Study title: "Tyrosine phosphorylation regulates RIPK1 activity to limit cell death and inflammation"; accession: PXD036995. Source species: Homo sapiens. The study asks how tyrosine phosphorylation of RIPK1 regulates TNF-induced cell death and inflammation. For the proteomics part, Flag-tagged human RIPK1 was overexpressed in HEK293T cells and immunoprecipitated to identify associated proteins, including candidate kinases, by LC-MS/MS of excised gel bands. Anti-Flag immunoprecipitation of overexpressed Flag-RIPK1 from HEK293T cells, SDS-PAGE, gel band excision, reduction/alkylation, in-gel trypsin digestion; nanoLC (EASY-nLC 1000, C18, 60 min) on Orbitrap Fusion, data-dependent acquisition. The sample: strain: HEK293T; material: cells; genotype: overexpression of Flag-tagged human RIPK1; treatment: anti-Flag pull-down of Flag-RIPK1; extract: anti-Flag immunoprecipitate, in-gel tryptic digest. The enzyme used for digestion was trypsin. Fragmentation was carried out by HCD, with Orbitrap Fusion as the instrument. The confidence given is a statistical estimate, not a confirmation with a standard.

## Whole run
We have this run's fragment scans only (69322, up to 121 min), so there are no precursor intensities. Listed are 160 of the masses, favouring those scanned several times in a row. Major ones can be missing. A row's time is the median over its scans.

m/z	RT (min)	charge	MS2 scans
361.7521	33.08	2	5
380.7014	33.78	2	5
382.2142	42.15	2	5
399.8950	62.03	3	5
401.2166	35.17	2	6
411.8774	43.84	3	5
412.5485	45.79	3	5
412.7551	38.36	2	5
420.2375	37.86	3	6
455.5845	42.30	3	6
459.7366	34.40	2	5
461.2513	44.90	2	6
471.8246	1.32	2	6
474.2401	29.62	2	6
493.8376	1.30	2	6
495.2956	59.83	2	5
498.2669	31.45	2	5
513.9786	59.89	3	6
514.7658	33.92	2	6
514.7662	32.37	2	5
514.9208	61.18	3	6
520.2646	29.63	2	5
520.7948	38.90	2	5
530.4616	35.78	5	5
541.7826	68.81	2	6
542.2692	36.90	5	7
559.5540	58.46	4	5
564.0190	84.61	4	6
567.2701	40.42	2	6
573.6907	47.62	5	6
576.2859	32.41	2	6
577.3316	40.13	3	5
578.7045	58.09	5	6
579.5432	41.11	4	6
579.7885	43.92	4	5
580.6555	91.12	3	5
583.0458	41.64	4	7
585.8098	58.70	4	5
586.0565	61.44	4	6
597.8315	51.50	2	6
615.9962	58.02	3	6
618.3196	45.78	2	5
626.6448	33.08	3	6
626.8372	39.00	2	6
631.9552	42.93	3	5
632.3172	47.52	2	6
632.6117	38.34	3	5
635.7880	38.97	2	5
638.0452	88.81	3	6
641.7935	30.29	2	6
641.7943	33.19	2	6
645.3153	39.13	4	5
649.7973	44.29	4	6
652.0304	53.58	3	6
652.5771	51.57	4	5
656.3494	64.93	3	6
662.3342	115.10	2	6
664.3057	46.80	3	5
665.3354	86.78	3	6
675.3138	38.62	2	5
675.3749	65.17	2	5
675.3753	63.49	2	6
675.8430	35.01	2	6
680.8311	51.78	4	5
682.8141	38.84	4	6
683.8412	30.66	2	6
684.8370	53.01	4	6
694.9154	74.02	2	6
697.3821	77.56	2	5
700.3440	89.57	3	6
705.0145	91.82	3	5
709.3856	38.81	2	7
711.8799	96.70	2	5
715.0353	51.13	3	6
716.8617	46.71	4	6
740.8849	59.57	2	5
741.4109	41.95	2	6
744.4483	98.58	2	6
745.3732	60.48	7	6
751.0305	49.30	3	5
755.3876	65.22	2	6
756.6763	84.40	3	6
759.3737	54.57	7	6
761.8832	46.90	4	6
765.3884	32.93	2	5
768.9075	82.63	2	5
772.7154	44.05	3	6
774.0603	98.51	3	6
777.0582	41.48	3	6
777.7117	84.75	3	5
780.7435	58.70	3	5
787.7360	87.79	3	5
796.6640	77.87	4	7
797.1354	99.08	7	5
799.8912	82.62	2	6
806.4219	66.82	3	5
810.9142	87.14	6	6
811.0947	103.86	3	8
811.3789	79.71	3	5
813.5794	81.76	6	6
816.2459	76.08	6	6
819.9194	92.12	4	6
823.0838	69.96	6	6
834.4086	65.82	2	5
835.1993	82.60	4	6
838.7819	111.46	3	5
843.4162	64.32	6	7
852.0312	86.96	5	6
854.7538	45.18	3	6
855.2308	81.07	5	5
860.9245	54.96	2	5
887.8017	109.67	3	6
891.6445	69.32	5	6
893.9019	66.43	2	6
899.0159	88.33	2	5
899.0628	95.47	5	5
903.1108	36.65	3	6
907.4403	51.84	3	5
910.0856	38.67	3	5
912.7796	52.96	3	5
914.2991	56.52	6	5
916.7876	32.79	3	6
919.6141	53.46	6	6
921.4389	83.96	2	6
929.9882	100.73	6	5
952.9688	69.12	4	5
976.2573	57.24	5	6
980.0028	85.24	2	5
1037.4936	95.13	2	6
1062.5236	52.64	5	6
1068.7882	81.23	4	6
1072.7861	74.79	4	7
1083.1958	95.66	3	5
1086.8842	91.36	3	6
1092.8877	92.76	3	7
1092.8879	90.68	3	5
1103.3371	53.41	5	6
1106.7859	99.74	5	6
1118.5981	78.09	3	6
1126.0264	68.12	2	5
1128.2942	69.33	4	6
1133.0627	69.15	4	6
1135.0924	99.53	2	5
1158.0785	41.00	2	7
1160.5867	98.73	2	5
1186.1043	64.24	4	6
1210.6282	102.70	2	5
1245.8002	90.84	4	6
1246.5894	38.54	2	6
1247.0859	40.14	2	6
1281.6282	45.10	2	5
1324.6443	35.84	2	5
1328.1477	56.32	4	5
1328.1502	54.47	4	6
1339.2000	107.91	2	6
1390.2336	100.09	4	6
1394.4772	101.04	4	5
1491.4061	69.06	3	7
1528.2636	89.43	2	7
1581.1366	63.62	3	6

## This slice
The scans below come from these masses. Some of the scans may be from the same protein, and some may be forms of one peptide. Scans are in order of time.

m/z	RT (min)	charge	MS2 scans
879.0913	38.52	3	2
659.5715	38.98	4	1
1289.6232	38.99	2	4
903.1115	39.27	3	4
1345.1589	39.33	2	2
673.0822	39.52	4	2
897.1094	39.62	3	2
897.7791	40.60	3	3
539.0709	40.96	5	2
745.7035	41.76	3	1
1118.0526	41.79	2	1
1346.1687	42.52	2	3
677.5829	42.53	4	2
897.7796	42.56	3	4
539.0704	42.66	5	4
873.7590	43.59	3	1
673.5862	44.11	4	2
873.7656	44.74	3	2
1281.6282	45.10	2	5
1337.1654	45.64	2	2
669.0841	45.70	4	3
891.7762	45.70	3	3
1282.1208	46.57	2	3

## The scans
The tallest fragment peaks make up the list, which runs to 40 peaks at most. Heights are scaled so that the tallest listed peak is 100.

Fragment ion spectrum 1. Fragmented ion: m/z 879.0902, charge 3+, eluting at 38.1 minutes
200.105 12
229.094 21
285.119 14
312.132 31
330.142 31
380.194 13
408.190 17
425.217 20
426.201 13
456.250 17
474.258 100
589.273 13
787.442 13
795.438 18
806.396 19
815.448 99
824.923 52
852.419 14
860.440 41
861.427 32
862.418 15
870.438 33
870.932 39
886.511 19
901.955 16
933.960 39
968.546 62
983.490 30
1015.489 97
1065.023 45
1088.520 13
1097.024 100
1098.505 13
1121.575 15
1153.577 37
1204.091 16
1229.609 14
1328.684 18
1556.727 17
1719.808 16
Ion assignments:
- y18(2+), 1097.024
- y4, 474.258
- y17(2+), 1015.489
- y14(2+), 824.923
- y18-CH4SO(2+), 1065.023
- y15(2+), 860.440
- y16(2+), 933.960
- y19(2+), 1153.577
- b4-H2O, 312.132
- b4, 330.142
- y17-CH4SO(2+), 983.490
- b3, 229.094
- b5-H2O, 425.217
- y8, 886.511
- y4-H2O, 456.250
- y20(2+), 1204.091
- y16-CH4SO(2+), 901.955
- b6-NH3, 589.273
- y18-NH3(2+), 1088.520
- b5-NH3, 426.201
- y7, 787.442
Ranking:
1) NGGTLYYM(ox)APEH(cam)LNDVNAKPTEK: 30%
2) NGGTLYYM(ox)APE(cam)HLNDVNAKPTEK: 5%
Same sequence; the site is what is uncertain.

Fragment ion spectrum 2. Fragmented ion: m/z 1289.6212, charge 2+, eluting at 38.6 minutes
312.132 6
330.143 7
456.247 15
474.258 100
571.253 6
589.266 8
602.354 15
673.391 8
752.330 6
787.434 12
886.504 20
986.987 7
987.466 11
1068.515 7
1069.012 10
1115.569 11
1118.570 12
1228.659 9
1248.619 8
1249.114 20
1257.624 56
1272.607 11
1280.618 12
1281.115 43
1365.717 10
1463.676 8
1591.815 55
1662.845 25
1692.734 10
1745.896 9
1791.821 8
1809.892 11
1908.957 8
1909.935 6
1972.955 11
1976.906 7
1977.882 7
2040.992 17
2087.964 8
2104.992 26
Ion assignments:
- y4, 474.258
- prec-CH4SO(2+), 1257.624
- y14, 1591.815
- prec-NH3(2+), 1281.115
- b19, 2104.992
- y15, 1662.845
- y8, 886.504
- b19-CH4SO, 2040.992
- y5, 602.354
- y4-H2O, 456.247
- prec-H2O(2+), 1280.618
- y7, 787.434
- y17, 1972.955
- y10, 1115.569
- y16, 1809.892
- y18(2+) isotope, 1069.012
- b15, 1692.734
- y12, 1365.717
- y16-CH4SO, 1745.896
- y11, 1228.659
- b16, 1791.821
- y17-CH4SO, 1908.957
- b6-NH3, 589.266
- b13, 1463.676
- y6, 673.391
- b19-NH3, 2087.964
- b4, 330.143
- y17(2+), 986.987
- y18(2+), 1068.515
- b18, 1976.906
- b4-H2O, 312.132
- b7-NH3, 752.330
Ranking:
1) NGGTLYYM(ox)APEHLNDVNAKPTEK: 99%

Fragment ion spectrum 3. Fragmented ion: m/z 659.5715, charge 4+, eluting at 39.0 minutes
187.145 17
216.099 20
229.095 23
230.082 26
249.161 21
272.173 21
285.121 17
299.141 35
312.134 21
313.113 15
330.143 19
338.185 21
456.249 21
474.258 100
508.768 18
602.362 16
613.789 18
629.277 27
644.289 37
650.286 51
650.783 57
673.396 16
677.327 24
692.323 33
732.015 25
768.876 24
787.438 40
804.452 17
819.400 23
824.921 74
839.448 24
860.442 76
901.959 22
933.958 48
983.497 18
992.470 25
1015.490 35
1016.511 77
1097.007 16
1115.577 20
Compared with scan 2, this peptide measures about 57.03 Da heavier. The peaks in common include scan 2's b4, y4, y5, y6, y7 and y10. Shifted by that mass, divided by the ion's charge: that scan's y17(2+) to 1015.490.
Ion assignments:
- y4, 474.258
- y15(2+), 860.442
- y14(2+), 824.921
- y16(2+), 933.958
- y7, 787.438
- y17(2+), 1015.490
- y17(3+), 677.327
- b3, 229.095
- y16-CH4SO(2+), 901.959
- y4-H2O, 456.249
- b4-H2O, 312.134
- int GGT, 216.099
- y10, 1115.577
- b4, 330.143
- y17-CH4SO(2+), 983.497
- y5, 602.362
- y6, 673.396
- b4-NH3, 313.113
Ranking:
1) NGGTLYYM(ox)APEH(cam)LNDVNAKPTEK: 60%
2) NGGTLYYM(ox)APE(cam)HLNDVNAKPTEK: 10%
Same sequence; the site is what is uncertain.

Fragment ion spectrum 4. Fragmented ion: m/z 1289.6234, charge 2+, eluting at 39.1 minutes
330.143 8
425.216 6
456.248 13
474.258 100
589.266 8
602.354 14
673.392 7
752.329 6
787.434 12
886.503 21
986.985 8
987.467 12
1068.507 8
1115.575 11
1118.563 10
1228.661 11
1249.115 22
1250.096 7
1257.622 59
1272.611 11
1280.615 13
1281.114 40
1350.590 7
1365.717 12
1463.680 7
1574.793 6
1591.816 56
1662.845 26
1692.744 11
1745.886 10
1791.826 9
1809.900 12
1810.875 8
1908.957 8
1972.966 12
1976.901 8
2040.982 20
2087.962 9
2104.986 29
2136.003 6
Same precursor as scan 2. The peaks in common include that scan's y11, y12, y14, y15, y16, y17, y17(2+) and y18(2+).
Ion assignments:
- y4, 474.258
- prec-CH4SO(2+), 1257.622
- y14, 1591.816
- prec-NH3(2+), 1281.114
- b19, 2104.986
- y15, 1662.845
- y8, 886.503
- b19-CH4SO, 2040.982
- y5, 602.354
- y4-H2O, 456.248
- prec-H2O(2+), 1280.615
- y12, 1365.717
- y7, 787.434
- y17, 1972.966
- y16, 1809.900
- b15, 1692.744
- y11, 1228.661
- y10, 1115.575
- y16-CH4SO, 1745.886
- b19-NH3, 2087.962
- b16, 1791.826
- b18, 1976.901
- y18(2+), 1068.507
- b6-NH3, 589.266
- y17-CH4SO, 1908.957
- b4, 330.143
- y17(2+), 986.985
- y6, 673.392
- b13, 1463.680
- b12, 1350.590
- b7-NH3, 752.329
- y18, 2136.003
- b5-H2O, 425.216
- y14-NH3, 1574.793
Ranking:
1) NGGTLYYM(ox)APEHLNDVNAKPTEK: 99%

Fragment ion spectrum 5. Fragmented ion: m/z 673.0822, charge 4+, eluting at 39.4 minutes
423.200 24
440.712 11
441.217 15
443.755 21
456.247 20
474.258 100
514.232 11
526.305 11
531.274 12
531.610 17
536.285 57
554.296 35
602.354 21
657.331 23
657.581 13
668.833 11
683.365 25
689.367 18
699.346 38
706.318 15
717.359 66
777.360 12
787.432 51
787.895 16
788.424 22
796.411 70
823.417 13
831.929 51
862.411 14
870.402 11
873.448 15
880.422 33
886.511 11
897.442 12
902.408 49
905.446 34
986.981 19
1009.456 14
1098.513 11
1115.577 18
Against scan 4, this peptide measures about 111.07 Da heavier. The peaks in common include that scan's y4, y5, y7, y8, y10 and y17(2+). Moved by the same mass: that scan's b4 to 441.217 (b5 here).
Ion assignments:
- y4, 474.258
- y14(2+), 796.411
- b7, 717.359
- b6-H2O, 536.285
- y15(2+), 831.929
- y7, 787.432
- b16(2+), 902.408
- b7-H2O, 699.346
- b6, 554.296
- y16(2+), 905.446
- b8, 880.422
- y12(2+), 683.365
- b5-H2O, 423.200
- y8(2+), 443.755
- y5, 602.354
- y4-H2O, 456.247
- y17(2+), 986.981
- a7, 689.367
- y10, 1115.577
- y14(3+) isotope, 531.610
- y14-NH3(2+), 787.895
- b5, 441.217
- y16-CH4SO(2+), 873.448
- int PEHLND, 706.318
- b8-H2O, 862.411
- b9-H2O, 1009.456
- y15-NH3(2+), 823.417
- y14(3+), 531.274
- y8, 886.511
- b8(2+), 440.712
- b9(2+), 514.232
Ranking:
1) KN(-nh3)GGTLYYM(ox)APEHLNDVNAKPTEK: 70%

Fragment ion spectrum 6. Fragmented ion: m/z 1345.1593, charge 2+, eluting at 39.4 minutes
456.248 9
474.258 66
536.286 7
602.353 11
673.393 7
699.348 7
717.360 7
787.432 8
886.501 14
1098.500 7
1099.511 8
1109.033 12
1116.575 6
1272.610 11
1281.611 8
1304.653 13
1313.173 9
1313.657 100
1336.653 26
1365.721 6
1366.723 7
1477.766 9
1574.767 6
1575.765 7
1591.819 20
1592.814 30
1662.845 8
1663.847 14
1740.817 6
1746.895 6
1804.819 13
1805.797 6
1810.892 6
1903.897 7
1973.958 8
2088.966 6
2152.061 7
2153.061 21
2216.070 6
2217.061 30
Ion assignments:
- y4, 474.258
- y14 isotope, 1592.814
- prec-NH3(2+), 1336.653
- y14, 1591.819
- y8, 886.501
- y15 isotope, 1663.847
- y5, 602.353
- y23-NH3(2+), 1272.610
- y4-H2O, 456.248
- b20-H2O(2+), 1099.511
- y15, 1662.845
- y7, 787.432
- y14-NH3 isotope, 1575.765
- b7, 717.360
- b6-H2O, 536.286
- y12 isotope, 1366.723
- b20-CH4SO, 2152.061
- b10, 1098.500
- y6, 673.393
- b7-H2O, 699.348
- b20, 2216.070
- y14-NH3, 1574.767
- y12, 1365.721
Ranking:
1) KN(-nh3)GGTLYYM(ox)APEHLNDVNAKPTEK: 35%

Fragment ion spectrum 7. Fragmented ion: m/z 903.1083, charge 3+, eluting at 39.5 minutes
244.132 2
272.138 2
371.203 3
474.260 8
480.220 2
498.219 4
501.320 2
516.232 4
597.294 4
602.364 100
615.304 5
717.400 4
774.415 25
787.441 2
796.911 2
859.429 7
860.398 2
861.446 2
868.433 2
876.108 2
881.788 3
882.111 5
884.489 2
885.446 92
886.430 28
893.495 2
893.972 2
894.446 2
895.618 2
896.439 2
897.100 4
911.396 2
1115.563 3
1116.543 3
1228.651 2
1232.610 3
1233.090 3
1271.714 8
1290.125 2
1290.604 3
Against scan 4, this peptide measures about 129.07 Da heavier. Shared peaks include that scan's y4, y5, y7, y10 and y11.
Ion assignments:
- y5, 602.364
- y4, 474.260
- prec-H2O(3+), 897.100
- prec-CH4SO(3+), 881.788
- y19-NH3(2+), 1116.543
- y22(2+), 1232.610
- y10, 1115.563
- y23(2+), 1290.125
- b2, 244.132
- y16-H2O(2+), 896.439
- y7, 787.441
- y11, 1228.651
Ranking:
1) KN(deam)GGTLYYM(ox)APEHLNDVNAKPTEK: 70%

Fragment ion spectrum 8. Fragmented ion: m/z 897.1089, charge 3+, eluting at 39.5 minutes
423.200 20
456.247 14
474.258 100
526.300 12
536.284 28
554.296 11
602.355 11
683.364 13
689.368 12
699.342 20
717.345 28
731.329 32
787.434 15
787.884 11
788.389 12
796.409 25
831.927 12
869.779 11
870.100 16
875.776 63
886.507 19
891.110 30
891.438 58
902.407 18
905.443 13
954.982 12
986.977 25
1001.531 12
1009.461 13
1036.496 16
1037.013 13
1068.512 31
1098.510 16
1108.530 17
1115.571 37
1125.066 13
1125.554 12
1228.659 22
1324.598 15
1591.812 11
Relative to scan 4, the neutral mass is about 111.07 Da heavier. Recurring here: that scan's y5, y7, y8, y10, y11, y14, y17(2+) and y18(2+).
Ion assignments:
- y4, 474.258
- prec-CH4SO(3+), 875.776
- prec-NH3(3+), 891.438
- y10, 1115.571
- b13(2+), 731.329
- y18(2+), 1068.512
- prec-H2O(3+), 891.110
- b6-H2O, 536.284
- y14(2+), 796.409
- y17(2+), 986.977
- y11, 1228.659
- b7-H2O, 699.342
- b5-H2O, 423.200
- y8, 886.507
- b16(2+), 902.407
- b20(2+), 1108.530
- b10, 1098.510
- b12, 1324.598
- y7, 787.434
- y4-H2O, 456.247
- y12(2+), 683.364
- y19(2+), 1125.066
- y16(2+), 905.443
- b9-H2O, 1009.461
- y15(2+), 831.927
- y17-CH4SO(2+), 954.982
- y9, 1001.531
- a6, 526.300
- b14(2+) isotope, 788.389
- b6, 554.296
- y14, 1591.812
- b14(2+), 787.884
- y5, 602.355
Ranking:
1) KN(-nh3)GGTLYYM(ox)APEHLNDVNAKPTEK: 70%

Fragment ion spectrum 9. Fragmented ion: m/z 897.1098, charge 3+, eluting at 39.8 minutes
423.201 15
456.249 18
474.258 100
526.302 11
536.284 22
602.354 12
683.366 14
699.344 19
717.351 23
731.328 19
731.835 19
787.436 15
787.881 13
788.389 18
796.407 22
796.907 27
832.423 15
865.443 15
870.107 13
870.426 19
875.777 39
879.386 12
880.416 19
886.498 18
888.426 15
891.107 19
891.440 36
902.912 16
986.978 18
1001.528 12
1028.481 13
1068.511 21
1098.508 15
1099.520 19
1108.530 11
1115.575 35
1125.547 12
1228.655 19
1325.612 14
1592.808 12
Against scan 4, the neutral mass is about 111.08 Da heavier. Recurring here: that scan's y4, y5, y7, y8, y10, y11, y17(2+) and y18(2+).
Ion assignments:
- y4, 474.258
- prec-CH4SO(3+), 875.777
- prec-NH3(3+), 891.440
- y10, 1115.575
- y14(2+) isotope, 796.907
- b7, 717.351
- y14(2+), 796.407
- b6-H2O, 536.284
- y18(2+), 1068.511
- b13(2+) isotope, 731.835
- b20-H2O(2+), 1099.520
- y11, 1228.655
- b13(2+), 731.328
- b7-H2O, 699.344
- b8, 880.416
- prec-H2O(3+), 891.107
- y4-H2O, 456.249
- b14(2+) isotope, 788.389
- y8, 886.498
- y17(2+), 986.978
- b5-H2O, 423.201
- y7, 787.436
- b10, 1098.508
- y12(2+), 683.366
- b14(2+), 787.881
- y5, 602.354
- y9, 1001.528
- b20(2+), 1108.530
Ranking:
1) KN(-nh3)GGTLYYM(ox)APEHLNDVNAKPTEK: 70%

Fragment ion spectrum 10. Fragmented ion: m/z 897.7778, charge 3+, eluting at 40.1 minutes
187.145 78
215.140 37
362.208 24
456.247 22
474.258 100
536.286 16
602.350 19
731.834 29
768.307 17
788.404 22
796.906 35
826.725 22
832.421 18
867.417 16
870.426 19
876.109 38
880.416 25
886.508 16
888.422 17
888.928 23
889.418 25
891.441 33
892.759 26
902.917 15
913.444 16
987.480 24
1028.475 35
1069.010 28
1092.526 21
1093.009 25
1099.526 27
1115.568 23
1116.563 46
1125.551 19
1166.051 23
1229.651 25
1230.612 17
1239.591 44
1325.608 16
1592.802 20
Ion assignments:
- y4, 474.258
- int TL-CO, 187.145
- y10, 1116.563
- int TL, 215.140
- y14(2+), 796.906
- b9, 1028.475
- b13(2+), 731.834
- b10, 1099.526
- y11, 1229.651
- b8-NH3, 880.416
- y16-NH3(2+), 889.418
- y16-H2O(2+), 888.928
- y7, 788.404
- y4-H2O, 456.247
- y14, 1592.802
- y5, 602.350
- y15(2+), 832.421
- b12, 1325.608
- b16(2+), 902.917
Ranking:
1) KNGGTLYYMAPEHLNDVN(deam)AKPTEK: 65%
2) KNGGTLYYMAPEHLN(deam)DVNAKPTEK: 20%
Same sequence; the site is what is uncertain.

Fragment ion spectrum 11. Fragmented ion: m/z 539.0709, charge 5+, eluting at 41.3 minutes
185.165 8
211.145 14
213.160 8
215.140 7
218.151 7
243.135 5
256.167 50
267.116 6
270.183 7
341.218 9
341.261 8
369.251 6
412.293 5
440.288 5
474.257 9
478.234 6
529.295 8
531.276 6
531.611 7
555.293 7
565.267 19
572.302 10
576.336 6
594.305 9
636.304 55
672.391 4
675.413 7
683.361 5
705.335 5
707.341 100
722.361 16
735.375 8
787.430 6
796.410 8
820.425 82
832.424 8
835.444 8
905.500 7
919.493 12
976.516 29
Ion assignments: none
Ranking: not identified

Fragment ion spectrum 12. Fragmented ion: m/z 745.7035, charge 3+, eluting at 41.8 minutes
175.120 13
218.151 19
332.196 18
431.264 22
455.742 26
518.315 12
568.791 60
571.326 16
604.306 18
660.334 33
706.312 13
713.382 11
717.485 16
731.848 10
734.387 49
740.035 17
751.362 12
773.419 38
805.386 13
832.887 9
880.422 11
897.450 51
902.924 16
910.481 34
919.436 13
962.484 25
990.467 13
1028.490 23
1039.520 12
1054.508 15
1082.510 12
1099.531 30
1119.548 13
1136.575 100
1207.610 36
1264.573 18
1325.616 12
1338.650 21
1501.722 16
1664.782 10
Ion assignments:
- y10, 1136.575
- y10(2+), 568.791
- b8, 897.450
- b7, 734.387
- y7, 773.419
- y11, 1207.610
- y8, 910.481
- y6, 660.334
- b10, 1099.531
- y8(2+), 455.742
- b9, 1028.490
- y4, 431.264
- y12, 1338.650
- y2, 218.151
- y11(2+), 604.306
- y3, 332.196
- prec-NH3(3+), 740.035
- b6, 571.326
- b16(2+), 902.924
- y13, 1501.722
- y10-NH3, 1119.548
- b12, 1325.616
- b10-NH3, 1082.510
- y9, 1039.520
- y13(2+), 751.362
- b8-NH3, 880.422
- y14, 1664.782
- b13(2+), 731.848
- y14(2+), 832.887
Ranking:
1) KNGGTLYYMAPEHLNDVNAK: 99%

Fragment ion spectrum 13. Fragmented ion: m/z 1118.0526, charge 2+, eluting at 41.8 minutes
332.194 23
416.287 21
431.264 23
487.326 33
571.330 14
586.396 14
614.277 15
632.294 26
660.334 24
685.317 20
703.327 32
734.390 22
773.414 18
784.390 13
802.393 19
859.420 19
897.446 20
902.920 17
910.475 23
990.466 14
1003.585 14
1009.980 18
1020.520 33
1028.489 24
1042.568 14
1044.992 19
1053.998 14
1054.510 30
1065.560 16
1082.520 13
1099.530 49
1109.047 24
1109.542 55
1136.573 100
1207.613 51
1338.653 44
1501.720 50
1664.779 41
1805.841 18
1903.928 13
The same neutral mass as scan 12, at another charge and at about the same time. Shared peaks include that scan's y6, y7, y8, y10, y11, y12, y13 and y14.
Ion assignments:
- y10, 1136.573
- prec-NH3(2+), 1109.542
- y11, 1207.613
- y13, 1501.720
- b10, 1099.530
- y12, 1338.653
- y14, 1664.779
- prec-H2O(2+), 1109.047
- y6, 660.334
- b9, 1028.489
- y8, 910.475
- y4, 431.264
- y3, 332.194
- b7, 734.390
- b8, 897.446
- b19(2+), 1044.992
- y7, 773.414
- b16(2+), 902.920
- y19(2+), 1053.998
- b6, 571.330
- b17, 1903.928
Ranking:
1) KNGGTLYYMAPEHLNDVNAK: 99%

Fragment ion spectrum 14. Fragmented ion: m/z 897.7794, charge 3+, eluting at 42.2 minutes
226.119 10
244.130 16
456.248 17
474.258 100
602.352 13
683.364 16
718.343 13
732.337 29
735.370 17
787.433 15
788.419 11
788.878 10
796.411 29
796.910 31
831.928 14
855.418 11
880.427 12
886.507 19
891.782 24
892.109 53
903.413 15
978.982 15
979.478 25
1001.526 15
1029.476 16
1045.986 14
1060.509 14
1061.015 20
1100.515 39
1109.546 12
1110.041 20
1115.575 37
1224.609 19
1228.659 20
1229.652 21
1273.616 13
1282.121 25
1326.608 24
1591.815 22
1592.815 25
Relative to scan 4, the neutral mass is about 113.08 Da heavier. Recurring here: that scan's y4, y5, y7, y8, y10, y11 and y14.
Ion assignments:
- y4, 474.258
- prec-NH3(3+), 892.109
- b10, 1100.515
- y10, 1115.575
- y14(2+) isotope, 796.910
- y14(2+), 796.411
- b13(2+), 732.337
- y14 isotope, 1592.815
- y23(2+), 1282.121
- y17(2+) isotope, 979.478
- b12, 1326.608
- prec-H2O(3+), 891.782
- y14, 1591.815
- y11 isotope, 1229.652
- y18(2+) isotope, 1061.015
- y11, 1228.659
- b20(2+) isotope, 1110.041
- y8, 886.507
- y22(2+), 1224.609
- b7, 735.370
- y4-H2O, 456.248
- b2, 244.130
- b9, 1029.476
- y12(2+), 683.364
- y17(2+), 978.982
- b16(2+), 903.413
- y9, 1001.526
- y7, 787.433
- y15(2+), 831.928
- y18(2+), 1060.509
- b7-NH3, 718.343
- y5, 602.352
- b8-H2O, 880.427
- b20(2+), 1109.546
- b14(2+), 788.878
- b2-H2O, 226.119
Ranking:
1) KN(deam)GGTLYYMAPEHLNDVNAKPTEK: 98%

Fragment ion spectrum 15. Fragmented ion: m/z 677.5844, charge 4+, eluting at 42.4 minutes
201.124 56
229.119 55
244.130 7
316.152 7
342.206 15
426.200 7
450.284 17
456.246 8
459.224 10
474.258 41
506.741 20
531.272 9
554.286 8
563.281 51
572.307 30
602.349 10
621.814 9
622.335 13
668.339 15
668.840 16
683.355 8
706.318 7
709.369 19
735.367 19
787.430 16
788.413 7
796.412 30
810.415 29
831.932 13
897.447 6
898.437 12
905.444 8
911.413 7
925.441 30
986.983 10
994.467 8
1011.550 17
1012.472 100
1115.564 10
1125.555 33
Compared with scan 14, the neutral mass is about 15.99 Da heavier. Shared peaks include scan 14's b7, y4, y5, y7, y10, y12(2+), y14(2+) and y15(2+). Shifted by that mass, divided by the ion's charge: scan 14's b16(2+) to 911.413, y17(2+) to 986.983.
Ion assignments:
- y4-NH3(2+), 229.119
- y4, 474.258
- b6, 572.307
- y14(2+), 796.412
- b7, 735.367
- y7, 787.430
- y15(2+), 831.932
- b8, 898.437
- b5, 459.224
- y5, 602.349
- y10, 1115.564
- y17(2+), 986.983
- y14(3+), 531.272
- y4-H2O, 456.246
- y12(2+), 683.355
- b6-H2O, 554.286
- y16(2+), 905.444
- b16(2+), 911.413
- b2, 244.130
- int PEHLND, 706.318
Ranking:
1) KN(deam)GGTLYYM(ox)APEHLNDVNAKPTEK: 98%

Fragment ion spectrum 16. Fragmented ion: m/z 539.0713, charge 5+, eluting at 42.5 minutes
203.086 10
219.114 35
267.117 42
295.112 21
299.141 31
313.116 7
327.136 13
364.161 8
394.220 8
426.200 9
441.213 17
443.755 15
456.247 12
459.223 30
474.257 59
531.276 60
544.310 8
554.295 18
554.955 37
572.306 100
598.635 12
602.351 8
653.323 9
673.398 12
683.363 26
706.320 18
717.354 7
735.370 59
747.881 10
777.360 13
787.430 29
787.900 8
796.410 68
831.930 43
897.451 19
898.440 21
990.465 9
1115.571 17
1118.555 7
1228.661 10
The same neutral mass as scan 14, in a different charge state and at about the same time. The peaks in common include scan 14's y4, y5, y7, y10, y11, y12(2+), y14(2+) and y15(2+).
Ion assignments:
- b6, 572.306
- y14(2+), 796.410
- y14(3+), 531.276
- b7, 735.370
- y4, 474.257
- y15(2+), 831.930
- int YM-CO, 267.117
- y15(3+), 554.955
- int YY-CO, 299.141
- b5, 459.223
- y7, 787.430
- y12(2+), 683.363
- b8, 898.440
- int YM, 295.112
- y16(2+), 897.451
- b6-H2O, 554.295
- int PEHLND, 706.320
- b5-H2O, 441.213
- y10, 1115.571
- y8(2+), 443.755
- int YY, 327.136
- y16(3+), 598.635
- y4-H2O, 456.247
- y11, 1228.661
- y13(2+), 747.881
- int MA, 203.086
- y14-NH3(2+), 787.900
- y5, 602.351
- a6, 544.310
- y7(2+), 394.220
- int PEH, 364.161
- b7-H2O, 717.354
Ranking:
1) KN(deam)GGTLYYMAPEHLNDVNAKPTEK: 95%

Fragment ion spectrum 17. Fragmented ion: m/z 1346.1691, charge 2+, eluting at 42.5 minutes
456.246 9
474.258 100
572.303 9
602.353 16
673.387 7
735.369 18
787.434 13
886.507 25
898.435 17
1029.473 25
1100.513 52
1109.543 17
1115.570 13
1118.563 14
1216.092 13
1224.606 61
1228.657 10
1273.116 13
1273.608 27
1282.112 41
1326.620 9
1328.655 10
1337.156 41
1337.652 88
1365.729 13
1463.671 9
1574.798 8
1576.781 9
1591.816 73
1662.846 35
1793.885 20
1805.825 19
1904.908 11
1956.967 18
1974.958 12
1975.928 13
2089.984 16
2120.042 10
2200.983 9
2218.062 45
Same neutral mass as scan 16, at another charge and at about the same time. The peaks in common include that scan's b6, b7, b8, y4, y5, y7, y10 and y11.
Ion assignments:
- y4, 474.258
- prec-NH3(2+), 1337.652
- y14, 1591.816
- y22(2+), 1224.606
- b10, 1100.513
- b20, 2218.062
- y23(2+), 1282.112
- prec-H2O(2+), 1337.156
- y15, 1662.846
- y23-NH3(2+), 1273.608
- y8, 886.507
- b9, 1029.473
- y16, 1793.885
- b16, 1805.825
- y17, 1956.967
- b7, 735.369
- b20(2+), 1109.543
- b8, 898.435
- y5, 602.353
- b19, 2089.984
- y22-NH3(2+), 1216.092
- b23(2+), 1273.116
- y12, 1365.729
- y10, 1115.570
- y7, 787.434
- b17, 1904.908
- y18, 2120.042
- y11, 1228.657
- b13, 1463.671
- b6, 572.303
- y4-H2O, 456.246
- b12, 1326.620
- y14-NH3, 1574.798
- y6, 673.387
Ranking:
1) KN(deam)GGTLYYMAPEHLNDVNAKPTEK: 99%

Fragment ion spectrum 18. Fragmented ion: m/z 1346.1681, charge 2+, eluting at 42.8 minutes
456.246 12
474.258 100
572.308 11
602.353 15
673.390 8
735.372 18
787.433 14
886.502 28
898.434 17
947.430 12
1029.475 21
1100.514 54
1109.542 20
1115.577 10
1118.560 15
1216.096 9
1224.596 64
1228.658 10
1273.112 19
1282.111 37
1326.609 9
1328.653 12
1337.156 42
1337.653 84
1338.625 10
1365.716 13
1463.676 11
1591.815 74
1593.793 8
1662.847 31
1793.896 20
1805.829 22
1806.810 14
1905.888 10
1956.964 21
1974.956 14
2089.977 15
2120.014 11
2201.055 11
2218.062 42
The same neutral mass as scan 16, at another charge and at about the same time. The peaks in common include that scan's b6, b7, b8, y4, y5, y7, y10 and y11.
Ion assignments:
- y4, 474.258
- prec-NH3(2+), 1337.653
- y14, 1591.815
- y22(2+), 1224.596
- b10, 1100.514
- prec-H2O(2+), 1337.156
- b20, 2218.062
- y23(2+), 1282.111
- y15, 1662.847
- y8, 886.502
- b16, 1805.829
- b9, 1029.475
- y17, 1956.964
- y16, 1793.896
- b20(2+), 1109.542
- b23(2+), 1273.112
- b7, 735.372
- b8, 898.434
- y5, 602.353
- b19, 2089.977
- y7, 787.433
- y12, 1365.716
- y4-H2O, 456.246
- y18, 2120.014
- b6, 572.308
- b13, 1463.676
- b20-NH3, 2201.055
- y10, 1115.577
- y11, 1228.658
- y22-NH3(2+), 1216.096
- b12, 1326.609
- y6, 673.390
Ranking:
1) KN(deam)GGTLYYMAPEHLNDVNAKPTEK: 98%

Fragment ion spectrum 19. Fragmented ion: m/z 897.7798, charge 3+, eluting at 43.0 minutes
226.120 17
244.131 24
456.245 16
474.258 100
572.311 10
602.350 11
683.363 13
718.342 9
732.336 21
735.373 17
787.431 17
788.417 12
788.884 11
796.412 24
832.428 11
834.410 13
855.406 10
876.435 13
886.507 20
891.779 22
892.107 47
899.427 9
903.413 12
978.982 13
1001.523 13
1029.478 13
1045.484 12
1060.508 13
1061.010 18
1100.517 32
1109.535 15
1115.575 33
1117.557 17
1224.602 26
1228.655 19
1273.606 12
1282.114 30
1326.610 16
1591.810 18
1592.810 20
The same precursor as scan 14. Recurring here: that scan's y11, y12(2+), y14, y14(2+), y17(2+), y18(2+), y22(2+) and y23(2+).
Ion assignments:
- y4, 474.258
- prec-NH3(3+), 892.107
- y10, 1115.575
- b10, 1100.517
- y23(2+), 1282.114
- y22(2+), 1224.602
- b2, 244.131
- y14(2+), 796.412
- prec-H2O(3+), 891.779
- b13(2+), 732.336
- y8, 886.507
- y14 isotope, 1592.810
- y11, 1228.655
- y14, 1591.810
- y18(2+) isotope, 1061.010
- b2-H2O, 226.120
- b7, 735.373
- y7, 787.431
- b12, 1326.610
- y4-H2O, 456.245
- b20(2+), 1109.535
- y17(2+), 978.982
- b9, 1029.478
- y9, 1001.523
- y12(2+), 683.363
- y18(2+), 1060.508
- b16(2+), 903.413
- y23-NH3(2+), 1273.606
- b19(2+), 1045.484
- y5, 602.350
- b14(2+), 788.884
- b6, 572.311
- b7-NH3, 718.342
Ranking:
1) KN(deam)GGTLYYMAPEHLNDVNAKPTEK: 98%

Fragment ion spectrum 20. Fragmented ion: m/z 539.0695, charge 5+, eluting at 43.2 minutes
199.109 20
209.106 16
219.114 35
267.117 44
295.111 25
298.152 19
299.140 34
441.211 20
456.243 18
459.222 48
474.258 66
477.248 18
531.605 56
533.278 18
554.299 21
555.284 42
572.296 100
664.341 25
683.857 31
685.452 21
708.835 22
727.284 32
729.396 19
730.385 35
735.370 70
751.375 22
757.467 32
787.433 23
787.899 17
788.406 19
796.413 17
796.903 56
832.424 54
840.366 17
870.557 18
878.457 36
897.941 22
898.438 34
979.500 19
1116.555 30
The same neutral mass as scan 14, in a different charge state. The peaks in common include scan 14's b7, y4, y7 and y14(2+).
Ion assignments:
- b7, 735.370
- y4, 474.258
- b5, 459.222
- b6-NH3, 555.284
- b8, 898.438
- y7, 787.433
- b6-H2O, 554.299
- b5-H2O, 441.211
- y14-NH3(2+) isotope, 788.406
- int PEHL, 477.248
- y4-H2O, 456.243
- y14-NH3(2+), 787.899
- y14(2+), 796.413
Ranking:
1) KN(deam)GGTLYYMAPEHLNDVNAKPTEK: 90%

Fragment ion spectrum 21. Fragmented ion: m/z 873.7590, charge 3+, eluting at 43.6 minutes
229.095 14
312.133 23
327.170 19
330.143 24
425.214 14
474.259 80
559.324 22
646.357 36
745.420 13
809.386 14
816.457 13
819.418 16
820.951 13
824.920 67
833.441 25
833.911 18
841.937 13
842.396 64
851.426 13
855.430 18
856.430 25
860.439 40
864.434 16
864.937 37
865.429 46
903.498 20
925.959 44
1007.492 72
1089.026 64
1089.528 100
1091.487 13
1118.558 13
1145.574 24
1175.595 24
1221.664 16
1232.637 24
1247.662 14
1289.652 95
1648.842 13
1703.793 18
Ion assignments:
- y18(2+) isotope, 1089.528
- y4, 474.259
- y17(2+), 1007.492
- y14(2+), 824.920
- y18(2+), 1089.026
- y16(2+), 925.959
- y15(2+), 860.439
- b4, 330.143
- y19(2+), 1145.574
- b4-H2O, 312.133
- b5-H2O, 425.214
- b3, 229.095
- y15-H2O(2+), 851.426
- y14, 1648.842
Ranking:
1) NGGTLYYMAPEHLNDVNAK(cam)PTEK: 20%
2) NGGTLYYMAPEH(cam)LNDVNAKPTEK: 15%
Same sequence; the site is what is uncertain.

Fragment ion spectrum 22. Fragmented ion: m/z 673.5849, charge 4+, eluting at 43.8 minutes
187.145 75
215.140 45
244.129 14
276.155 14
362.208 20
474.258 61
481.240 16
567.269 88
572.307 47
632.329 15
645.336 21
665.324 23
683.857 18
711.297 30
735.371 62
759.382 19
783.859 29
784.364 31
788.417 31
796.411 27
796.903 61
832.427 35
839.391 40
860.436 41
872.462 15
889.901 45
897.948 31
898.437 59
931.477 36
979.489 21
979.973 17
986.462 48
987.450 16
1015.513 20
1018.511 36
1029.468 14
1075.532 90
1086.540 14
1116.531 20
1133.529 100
Same neutral mass as scan 20, in a different charge state. Recurring here: that scan's b7, b8, y4 and y14(2+).
Ion assignments:
- b7, 735.371
- y4, 474.258
- b8, 898.437
- b6, 572.307
- y14(2+), 796.411
- b9, 1029.468
- y2, 276.155
- b2, 244.129
Ranking:
1) KN(deam)GGTLYYMAPEHLNDVNAKPTEK: 90%

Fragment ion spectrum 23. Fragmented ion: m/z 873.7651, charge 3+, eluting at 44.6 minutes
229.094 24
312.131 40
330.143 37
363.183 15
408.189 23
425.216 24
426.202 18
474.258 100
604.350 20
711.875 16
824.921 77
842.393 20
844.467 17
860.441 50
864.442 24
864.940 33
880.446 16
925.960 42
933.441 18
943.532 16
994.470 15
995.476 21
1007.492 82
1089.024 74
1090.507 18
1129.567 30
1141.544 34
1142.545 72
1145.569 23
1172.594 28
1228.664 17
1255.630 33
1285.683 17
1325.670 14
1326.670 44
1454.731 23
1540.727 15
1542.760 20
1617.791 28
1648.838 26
Relative to scan 4, the neutral mass is about 41.04 Da heavier. Shared peaks include scan 4's b4 and y4. Moved by the same mass, divided by the ion's charge: scan 4's y17(2+) to 1007.492, y18(2+) to 1089.024.
Ion assignments:
- y4, 474.258
- y17(2+), 1007.492
- y14(2+), 824.921
- y18(2+), 1089.024
- y15(2+), 860.441
- y16(2+), 925.960
- b4-H2O, 312.131
- b4, 330.143
- y10, 1172.594
- y14, 1648.838
- b3, 229.094
- b5-H2O, 425.216
- y19(2+), 1145.569
- b5-NH3, 426.202
- y11, 1285.683
- y8, 943.532
- y12(2+), 711.875
Ranking:
1) NGGTLYYMAPEHLNDVNAK(cam)PTEK: 70%

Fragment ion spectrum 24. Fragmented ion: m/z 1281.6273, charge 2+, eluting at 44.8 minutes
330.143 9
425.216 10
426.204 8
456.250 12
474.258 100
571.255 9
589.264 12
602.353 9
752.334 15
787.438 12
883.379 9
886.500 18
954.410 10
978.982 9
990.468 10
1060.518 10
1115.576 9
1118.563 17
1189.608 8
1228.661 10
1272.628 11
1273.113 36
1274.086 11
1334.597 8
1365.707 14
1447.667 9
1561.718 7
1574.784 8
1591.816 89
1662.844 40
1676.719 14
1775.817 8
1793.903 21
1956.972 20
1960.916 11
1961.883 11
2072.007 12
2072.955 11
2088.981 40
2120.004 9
Relative to scan 2, the neutral mass is about 15.99 Da lighter. The peaks in common include scan 2's y5, y7, y8, y10, y11, y12, y14 and y15. Moved by the same mass: scan 2's b13 to 1447.667, b15 to 1676.719, b16 to 1775.817, b18 to 1960.916, b19 to 2088.981.
Ion assignments:
- y4, 474.258
- y14, 1591.816
- y15, 1662.844
- b19, 2088.981
- prec-NH3(2+), 1273.113
- y16, 1793.903
- y17, 1956.972
- y8, 886.500
- b7-NH3, 752.334
- b15, 1676.719
- y12, 1365.707
- b6-NH3, 589.264
- y7, 787.438
- y4-H2O, 456.250
- prec-H2O(2+), 1272.628
- b18, 1960.916
- y18(2+), 1060.518
- b9-NH3, 954.410
- y11, 1228.661
- b5-H2O, 425.216
- y17(2+), 978.982
- y10, 1115.576
- b13, 1447.667
- y18, 2120.004
- b4, 330.143
- y5, 602.353
- b8-NH3, 883.379
- b16, 1775.817
- b5-NH3, 426.204
- b12, 1334.597
- y14-NH3, 1574.784
- b14, 1561.718
Ranking:
1) NGGTLYYMAPEHLNDVNAKPTEK: 99%

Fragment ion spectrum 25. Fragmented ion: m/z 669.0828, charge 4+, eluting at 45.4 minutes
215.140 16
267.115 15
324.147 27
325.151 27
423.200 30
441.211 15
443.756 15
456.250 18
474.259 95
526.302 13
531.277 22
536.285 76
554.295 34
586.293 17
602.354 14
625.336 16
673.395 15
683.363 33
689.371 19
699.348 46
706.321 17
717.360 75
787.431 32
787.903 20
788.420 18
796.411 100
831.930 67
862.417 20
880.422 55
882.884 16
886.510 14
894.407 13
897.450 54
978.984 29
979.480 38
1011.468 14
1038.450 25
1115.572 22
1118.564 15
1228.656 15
Compared with scan 22, the neutral mass is about 18.01 Da lighter. Shared peaks include that scan's y4 and y14(2+). Moved by the same mass: scan 22's b6 to 554.295, b7 to 717.360, b8 to 880.422, b9 to 1011.468.
Ion assignments:
- y14(2+), 796.411
- y4, 474.259
- b6-H2O, 536.285
- b7, 717.360
- y15(2+), 831.930
- b8, 880.422
- y16(2+), 897.450
- b7-H2O, 699.348
- y17(2+) isotope, 979.480
- b6, 554.295
- y12(2+), 683.363
- y7, 787.431
- b5-H2O, 423.200
- y17(2+), 978.984
- y10, 1115.572
- y14(3+), 531.277
- y14-NH3(2+), 787.903
- b8-H2O, 862.417
- y4-H2O, 456.250
- int PEHLND, 706.321
- int TL, 215.140
- y6, 673.395
- y11, 1228.656
- b5, 441.211
- y8(2+), 443.756
- y5, 602.354
- b9, 1011.468
- y8, 886.510
- a6, 526.302
- b16(2+), 894.407
Ranking:
1) KN(-nh3)GGTLYYMAPEHLNDVNAKPTEK: 70%

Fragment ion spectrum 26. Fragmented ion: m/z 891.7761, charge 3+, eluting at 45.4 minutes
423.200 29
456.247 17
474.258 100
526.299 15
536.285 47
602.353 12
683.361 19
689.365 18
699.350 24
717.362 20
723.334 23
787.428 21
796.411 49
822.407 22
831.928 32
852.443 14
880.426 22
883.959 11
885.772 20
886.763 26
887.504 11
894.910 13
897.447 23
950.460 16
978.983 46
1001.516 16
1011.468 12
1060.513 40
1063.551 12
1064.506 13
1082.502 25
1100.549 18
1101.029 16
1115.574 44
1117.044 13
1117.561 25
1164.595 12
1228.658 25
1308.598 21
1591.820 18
Against scan 22, the neutral mass is about 18.00 Da lighter. The peaks in common include that scan's y4 and y14(2+). Moved by the same mass: that scan's b7 to 717.362, b8 to 880.426, b9 to 1011.468.
Ion assignments:
- y4, 474.258
- y14(2+), 796.411
- b6-H2O, 536.285
- y17(2+), 978.983
- y10, 1115.574
- y18(2+), 1060.513
- y15(2+), 831.928
- b5-H2O, 423.200
- b10, 1082.502
- y11, 1228.658
- b7-H2O, 699.350
- b13(2+), 723.334
- y16(2+), 897.447
- b8, 880.426
- y7, 787.428
- b12, 1308.598
- b7, 717.362
- prec-H2O(3+), 885.772
- y12(2+), 683.361
- y14, 1591.820
- a7, 689.365
- y4-H2O, 456.247
- b9, 1011.468
- y5, 602.353
Ranking:
1) KN(-nh3)GGTLYYMAPEHLNDVNAKPTEK: 70%

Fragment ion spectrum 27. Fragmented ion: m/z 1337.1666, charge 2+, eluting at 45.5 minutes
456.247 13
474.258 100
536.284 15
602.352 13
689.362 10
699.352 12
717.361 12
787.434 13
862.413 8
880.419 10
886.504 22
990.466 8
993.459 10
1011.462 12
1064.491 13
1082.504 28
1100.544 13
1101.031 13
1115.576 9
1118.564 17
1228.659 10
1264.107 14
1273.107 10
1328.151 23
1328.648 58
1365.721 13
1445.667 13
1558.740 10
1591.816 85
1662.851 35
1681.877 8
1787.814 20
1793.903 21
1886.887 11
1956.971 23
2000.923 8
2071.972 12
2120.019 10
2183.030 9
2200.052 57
Relative to scan 20, this peptide measures about 17.99 Da lighter. Shared peaks include that scan's y4 and y7. Shifted by that mass: scan 20's b7 to 717.361.
Ion assignments:
- y4, 474.258
- y14, 1591.816
- prec-NH3(2+), 1328.648
- b20, 2200.052
- y15, 1662.851
- b10, 1082.504
- prec-H2O(2+), 1328.151
- y17, 1956.971
- y8, 886.504
- y16, 1793.903
- b16, 1787.814
- b6-H2O, 536.284
- b23(2+), 1264.107
- b20(2+), 1100.544
- y12, 1365.721
- y4-H2O, 456.247
- b10-H2O, 1064.491
- b13, 1445.667
- y7, 787.434
- y5, 602.352
- b9, 1011.462
- b19, 2071.972
- b7, 717.361
- b7-H2O, 699.352
- b17, 1886.887
- b8, 880.419
- a7, 689.362
- y23(2+), 1273.107
- y18, 2120.019
- y11, 1228.659
- b9-H2O, 993.459
- b14, 1558.740
- y10, 1115.576
- b20-NH3, 2183.030
- b8-H2O, 862.413
- b18, 2000.923
Ranking:
1) KN(-nh3)GGTLYYMAPEHLNDVNAKPTEK: 70%

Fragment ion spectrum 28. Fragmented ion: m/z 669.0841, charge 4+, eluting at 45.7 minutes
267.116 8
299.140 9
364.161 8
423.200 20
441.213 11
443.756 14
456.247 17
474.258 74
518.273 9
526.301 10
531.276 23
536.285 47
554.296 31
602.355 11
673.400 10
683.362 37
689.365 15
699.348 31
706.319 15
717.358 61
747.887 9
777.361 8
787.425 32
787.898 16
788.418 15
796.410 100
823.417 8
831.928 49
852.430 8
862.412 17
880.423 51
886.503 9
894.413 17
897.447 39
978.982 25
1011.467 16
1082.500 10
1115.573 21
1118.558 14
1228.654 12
Against scan 22, this peptide measures about 18.00 Da lighter. Shared peaks include scan 22's y4 and y14(2+). Shifted by that mass: scan 22's b6 to 554.296, b7 to 717.358, b8 to 880.423, b9 to 1011.467.
Ion assignments:
- y14(2+), 796.410
- y4, 474.258
- b7, 717.358
- b8, 880.423
- y15(2+), 831.928
- b6-H2O, 536.285
- y16(2+), 897.447
- y12(2+), 683.362
- b7-H2O, 699.348
- b6, 554.296
- y17(2+), 978.982
- y14(3+), 531.276
- y10, 1115.573
- b5-H2O, 423.200
- b8-H2O, 862.412
- b16(2+), 894.413
- y4-H2O, 456.247
- y14-NH3(2+), 787.898
- b9, 1011.467
- int PEHLND, 706.319
- a7, 689.365
- y8(2+), 443.756
- y11, 1228.654
- y5, 602.355
- b5, 441.213
- a6, 526.301
- b10, 1082.500
- y13(2+), 747.887
- y8, 886.503
- int PEH, 364.161
- a8, 852.430
- y15-NH3(2+), 823.417
Ranking:
1) KN(-nh3)GGTLYYMAPEHLNDVNAKPTEK: 70%

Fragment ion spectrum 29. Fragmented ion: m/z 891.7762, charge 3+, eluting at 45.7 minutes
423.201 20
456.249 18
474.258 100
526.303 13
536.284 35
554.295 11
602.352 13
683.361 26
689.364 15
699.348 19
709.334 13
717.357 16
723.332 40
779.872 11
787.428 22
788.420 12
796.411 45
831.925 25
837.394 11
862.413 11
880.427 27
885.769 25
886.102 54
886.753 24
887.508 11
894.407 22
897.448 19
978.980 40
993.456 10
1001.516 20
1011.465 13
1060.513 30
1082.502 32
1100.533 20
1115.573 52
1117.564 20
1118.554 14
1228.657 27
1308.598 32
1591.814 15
Compared with scan 22, the neutral mass is about 18.00 Da lighter. The peaks in common include scan 22's y4 and y14(2+). Moved by the same mass: that scan's b6 to 554.295, b7 to 717.357, b8 to 880.427, b9 to 1011.465.
Ion assignments:
- y4, 474.258
- prec-NH3(3+), 886.102
- y10, 1115.573
- y14(2+), 796.411
- y17(2+), 978.980
- b13(2+), 723.332
- b6-H2O, 536.284
- b10, 1082.502
- b12, 1308.598
- y18(2+), 1060.513
- b8, 880.427
- y11, 1228.657
- y12(2+), 683.361
- prec-H2O(3+), 885.769
- y15(2+), 831.925
- y7, 787.428
- b16(2+), 894.407
- b20(2+), 1100.533
- b5-H2O, 423.201
- b7-H2O, 699.348
- y16(2+), 897.448
- y4-H2O, 456.249
- b7, 717.357
- y14, 1591.814
- a7, 689.364
- y5, 602.352
- b9, 1011.465
- a6, 526.303
- b14(2+), 779.872
- b8-H2O, 862.413
- b6, 554.295
- b9-H2O, 993.456
Ranking:
1) KN(-nh3)GGTLYYMAPEHLNDVNAKPTEK: 70%

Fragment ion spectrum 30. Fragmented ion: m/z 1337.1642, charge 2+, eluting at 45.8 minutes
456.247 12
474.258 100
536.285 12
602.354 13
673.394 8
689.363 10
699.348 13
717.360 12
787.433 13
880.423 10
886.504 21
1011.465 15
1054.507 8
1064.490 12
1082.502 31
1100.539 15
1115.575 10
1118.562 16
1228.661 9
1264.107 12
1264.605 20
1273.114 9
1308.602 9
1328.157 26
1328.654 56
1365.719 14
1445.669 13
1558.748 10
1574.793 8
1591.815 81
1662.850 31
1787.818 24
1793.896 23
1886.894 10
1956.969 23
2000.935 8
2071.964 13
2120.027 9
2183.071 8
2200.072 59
Against scan 22, the neutral mass is about 18.00 Da lighter. Shared peaks include that scan's y4. Shifted by that mass: scan 22's b7 to 717.360, b8 to 880.423, b9 to 1011.465.
Ion assignments:
- y4, 474.258
- y14, 1591.815
- b20, 2200.072
- prec-NH3(2+), 1328.654
- y15, 1662.850
- b10, 1082.502
- prec-H2O(2+), 1328.157
- b16, 1787.818
- y17, 1956.969
- y16, 1793.896
- y8, 886.504
- y23-NH3(2+), 1264.605
- b9, 1011.465
- b20(2+), 1100.539
- y12, 1365.719
- b7-H2O, 699.348
- b13, 1445.669
- y7, 787.433
- b19, 2071.964
- y5, 602.354
- b6-H2O, 536.285
- b7, 717.360
- y4-H2O, 456.247
- b23(2+), 1264.107
- b10-H2O, 1064.490
- b8, 880.423
- y10, 1115.575
- a7, 689.363
- b14, 1558.748
- b17, 1886.894
- y23(2+), 1273.114
- y18, 2120.027
- b12, 1308.602
- y11, 1228.661
- a10, 1054.507
- y6, 673.394
- b18, 2000.935
- y14-NH3, 1574.793
Ranking:
1) KN(-nh3)GGTLYYMAPEHLNDVNAKPTEK: 70%

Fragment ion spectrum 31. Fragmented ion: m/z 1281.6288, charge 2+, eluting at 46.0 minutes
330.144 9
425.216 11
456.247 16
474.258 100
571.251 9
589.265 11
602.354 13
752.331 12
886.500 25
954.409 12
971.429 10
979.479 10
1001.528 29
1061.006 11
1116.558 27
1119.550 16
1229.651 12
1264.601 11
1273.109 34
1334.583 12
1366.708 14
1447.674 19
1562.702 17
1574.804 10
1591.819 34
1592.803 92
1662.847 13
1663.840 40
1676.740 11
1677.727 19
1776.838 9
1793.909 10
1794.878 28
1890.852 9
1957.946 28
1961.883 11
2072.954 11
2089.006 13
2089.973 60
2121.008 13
Same precursor as scan 24. Shared peaks include scan 24's b15, b19, y4, y5, y8, y14, y15 and y16.
Ion assignments:
- y4, 474.258
- prec-NH3(2+), 1273.109
- y14, 1591.819
- y9, 1001.528
- y8, 886.500
- b13, 1447.674
- y4-H2O, 456.247
- y15, 1662.847
- y5, 602.354
- b19, 2089.006
- b9-NH3, 954.409
- b12, 1334.583
- b7-NH3, 752.331
- b6-NH3, 589.265
- b5-H2O, 425.216
- b15, 1676.740
- y14-NH3, 1574.804
- b9, 971.429
- y16, 1793.909
- b4, 330.144
- y16-NH3, 1776.838
Ranking:
1) NGGTLYYMAPEHLNDVNAKPTEK: 90%

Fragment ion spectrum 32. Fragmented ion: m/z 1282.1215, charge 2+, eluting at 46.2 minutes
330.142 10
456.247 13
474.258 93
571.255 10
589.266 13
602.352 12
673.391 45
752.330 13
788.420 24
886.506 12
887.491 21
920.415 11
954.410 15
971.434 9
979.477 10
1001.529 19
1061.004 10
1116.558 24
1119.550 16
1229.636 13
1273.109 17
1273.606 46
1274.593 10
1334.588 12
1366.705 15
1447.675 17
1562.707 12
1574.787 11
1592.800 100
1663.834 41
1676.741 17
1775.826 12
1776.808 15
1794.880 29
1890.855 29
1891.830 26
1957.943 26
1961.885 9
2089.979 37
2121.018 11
Relative to scan 31, the neutral mass is about 0.99 Da heavier. Recurring here: scan 31's b4, b9, b12, b13, b15, y4 and y5. Moved by the same mass: scan 31's b19 to 2089.979, y8 to 887.491, y14 to 1592.800, y15 to 1663.834, y16 to 1794.880.
Ion assignments:
- y14, 1592.800
- y4, 474.258
- prec-NH3(2+), 1273.606
- y6, 673.391
- y15, 1663.834
- b19, 2089.979
- b17, 1890.855
- y16, 1794.880
- y17, 1957.943
- y7, 788.420
- y10, 1116.558
- y8, 887.491
- prec-H2O(2+), 1273.109
- b15, 1676.741
- b13, 1447.675
- b9-NH3, 954.410
- y12, 1366.705
- b7-NH3, 752.330
- y4-H2O, 456.247
- y11, 1229.636
- b6-NH3, 589.266
- y5, 602.352
- b16, 1775.826
- b12, 1334.588
- y14-H2O, 1574.787
- y18, 2121.018
- y18(2+), 1061.004
- b4, 330.142
- y17(2+), 979.477
- b9, 971.434
- b18, 1961.885
Ranking:
1) NGGTLYYMAPEHLNDVN(deam)AKPTEK: 90%
2) NGGTLYYMAPEHLN(deam)DVNAKPTEK: 5%
Same sequence; the site is what is uncertain.

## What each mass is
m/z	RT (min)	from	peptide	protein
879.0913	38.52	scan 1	NGGTLYYM(ox)APEH(cam)LNDVNAKPTEK (only a guess)	RIPK1, if the peptide is right
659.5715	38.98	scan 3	NGGTLYYM(ox)APEH(cam)LNDVNAKPTEK (uncertain)	RIPK1, if the peptide is right
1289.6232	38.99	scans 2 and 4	NGGTLYYM(ox)APEHLNDVNAKPTEK	RIPK1
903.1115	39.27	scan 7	KN(deam)GGTLYYM(ox)APEHLNDVNAKPTEK (uncertain)	RIPK1, if the peptide is right
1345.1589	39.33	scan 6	KN(-nh3)GGTLYYM(ox)APEHLNDVNAKPTEK (only a guess)	RIPK1, if the peptide is right
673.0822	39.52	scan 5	KN(-nh3)GGTLYYM(ox)APEHLNDVNAKPTEK (uncertain)	RIPK1, if the peptide is right
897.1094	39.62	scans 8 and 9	KN(-nh3)GGTLYYM(ox)APEHLNDVNAKPTEK (uncertain)	RIPK1, if the peptide is right
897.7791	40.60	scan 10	KNGGTLYYMAPEHLNDVN(deam)AKPTEK (site uncertain)	RIPK1
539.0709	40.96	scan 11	not assigned	-
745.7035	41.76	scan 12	KNGGTLYYMAPEHLNDVNAK	RIPK1
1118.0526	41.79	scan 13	KNGGTLYYMAPEHLNDVNAK	RIPK1
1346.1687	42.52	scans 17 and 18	KN(deam)GGTLYYMAPEHLNDVNAKPTEK	RIPK1
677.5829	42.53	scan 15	KN(deam)GGTLYYM(ox)APEHLNDVNAKPTEK	RIPK1
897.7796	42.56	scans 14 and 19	KN(deam)GGTLYYMAPEHLNDVNAKPTEK	RIPK1
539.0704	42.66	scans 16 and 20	KN(deam)GGTLYYMAPEHLNDVNAKPTEK	RIPK1
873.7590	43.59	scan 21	NGGTLYYMAPEHLNDVNAK(cam)PTEK (only a guess)	RIPK1, if the peptide is right
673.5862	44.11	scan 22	KN(deam)GGTLYYMAPEHLNDVNAKPTEK	RIPK1
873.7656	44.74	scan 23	NGGTLYYMAPEHLNDVNAK(cam)PTEK (uncertain)	RIPK1, if the peptide is right
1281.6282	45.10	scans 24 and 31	NGGTLYYMAPEHLNDVNAKPTEK	RIPK1
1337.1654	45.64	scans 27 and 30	KN(-nh3)GGTLYYMAPEHLNDVNAKPTEK (uncertain)	RIPK1, if the peptide is right
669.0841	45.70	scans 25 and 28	KN(-nh3)GGTLYYMAPEHLNDVNAKPTEK (uncertain)	RIPK1, if the peptide is right
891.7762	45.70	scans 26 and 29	KN(-nh3)GGTLYYMAPEHLNDVNAKPTEK (uncertain)	RIPK1, if the peptide is right
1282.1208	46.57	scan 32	NGGTLYYMAPEHLNDVN(deam)AKPTEK (site uncertain)	RIPK1

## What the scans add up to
- Scans 2, 4, 10, 12, 13, 14, 15, 16, 17, 18, 19, 20, 22, 24, 31 and 32: 3 peptides of Receptor-interacting serine/threonine-protein kinase 1 (RIPK1, Q13546). These scans cover residues 185-208 of its 671 residues. Scans 1, 3, 5, 6, 7, 8, 9, 21, 23, 25, 26, 27, 28, 29 and 30 may belong here too.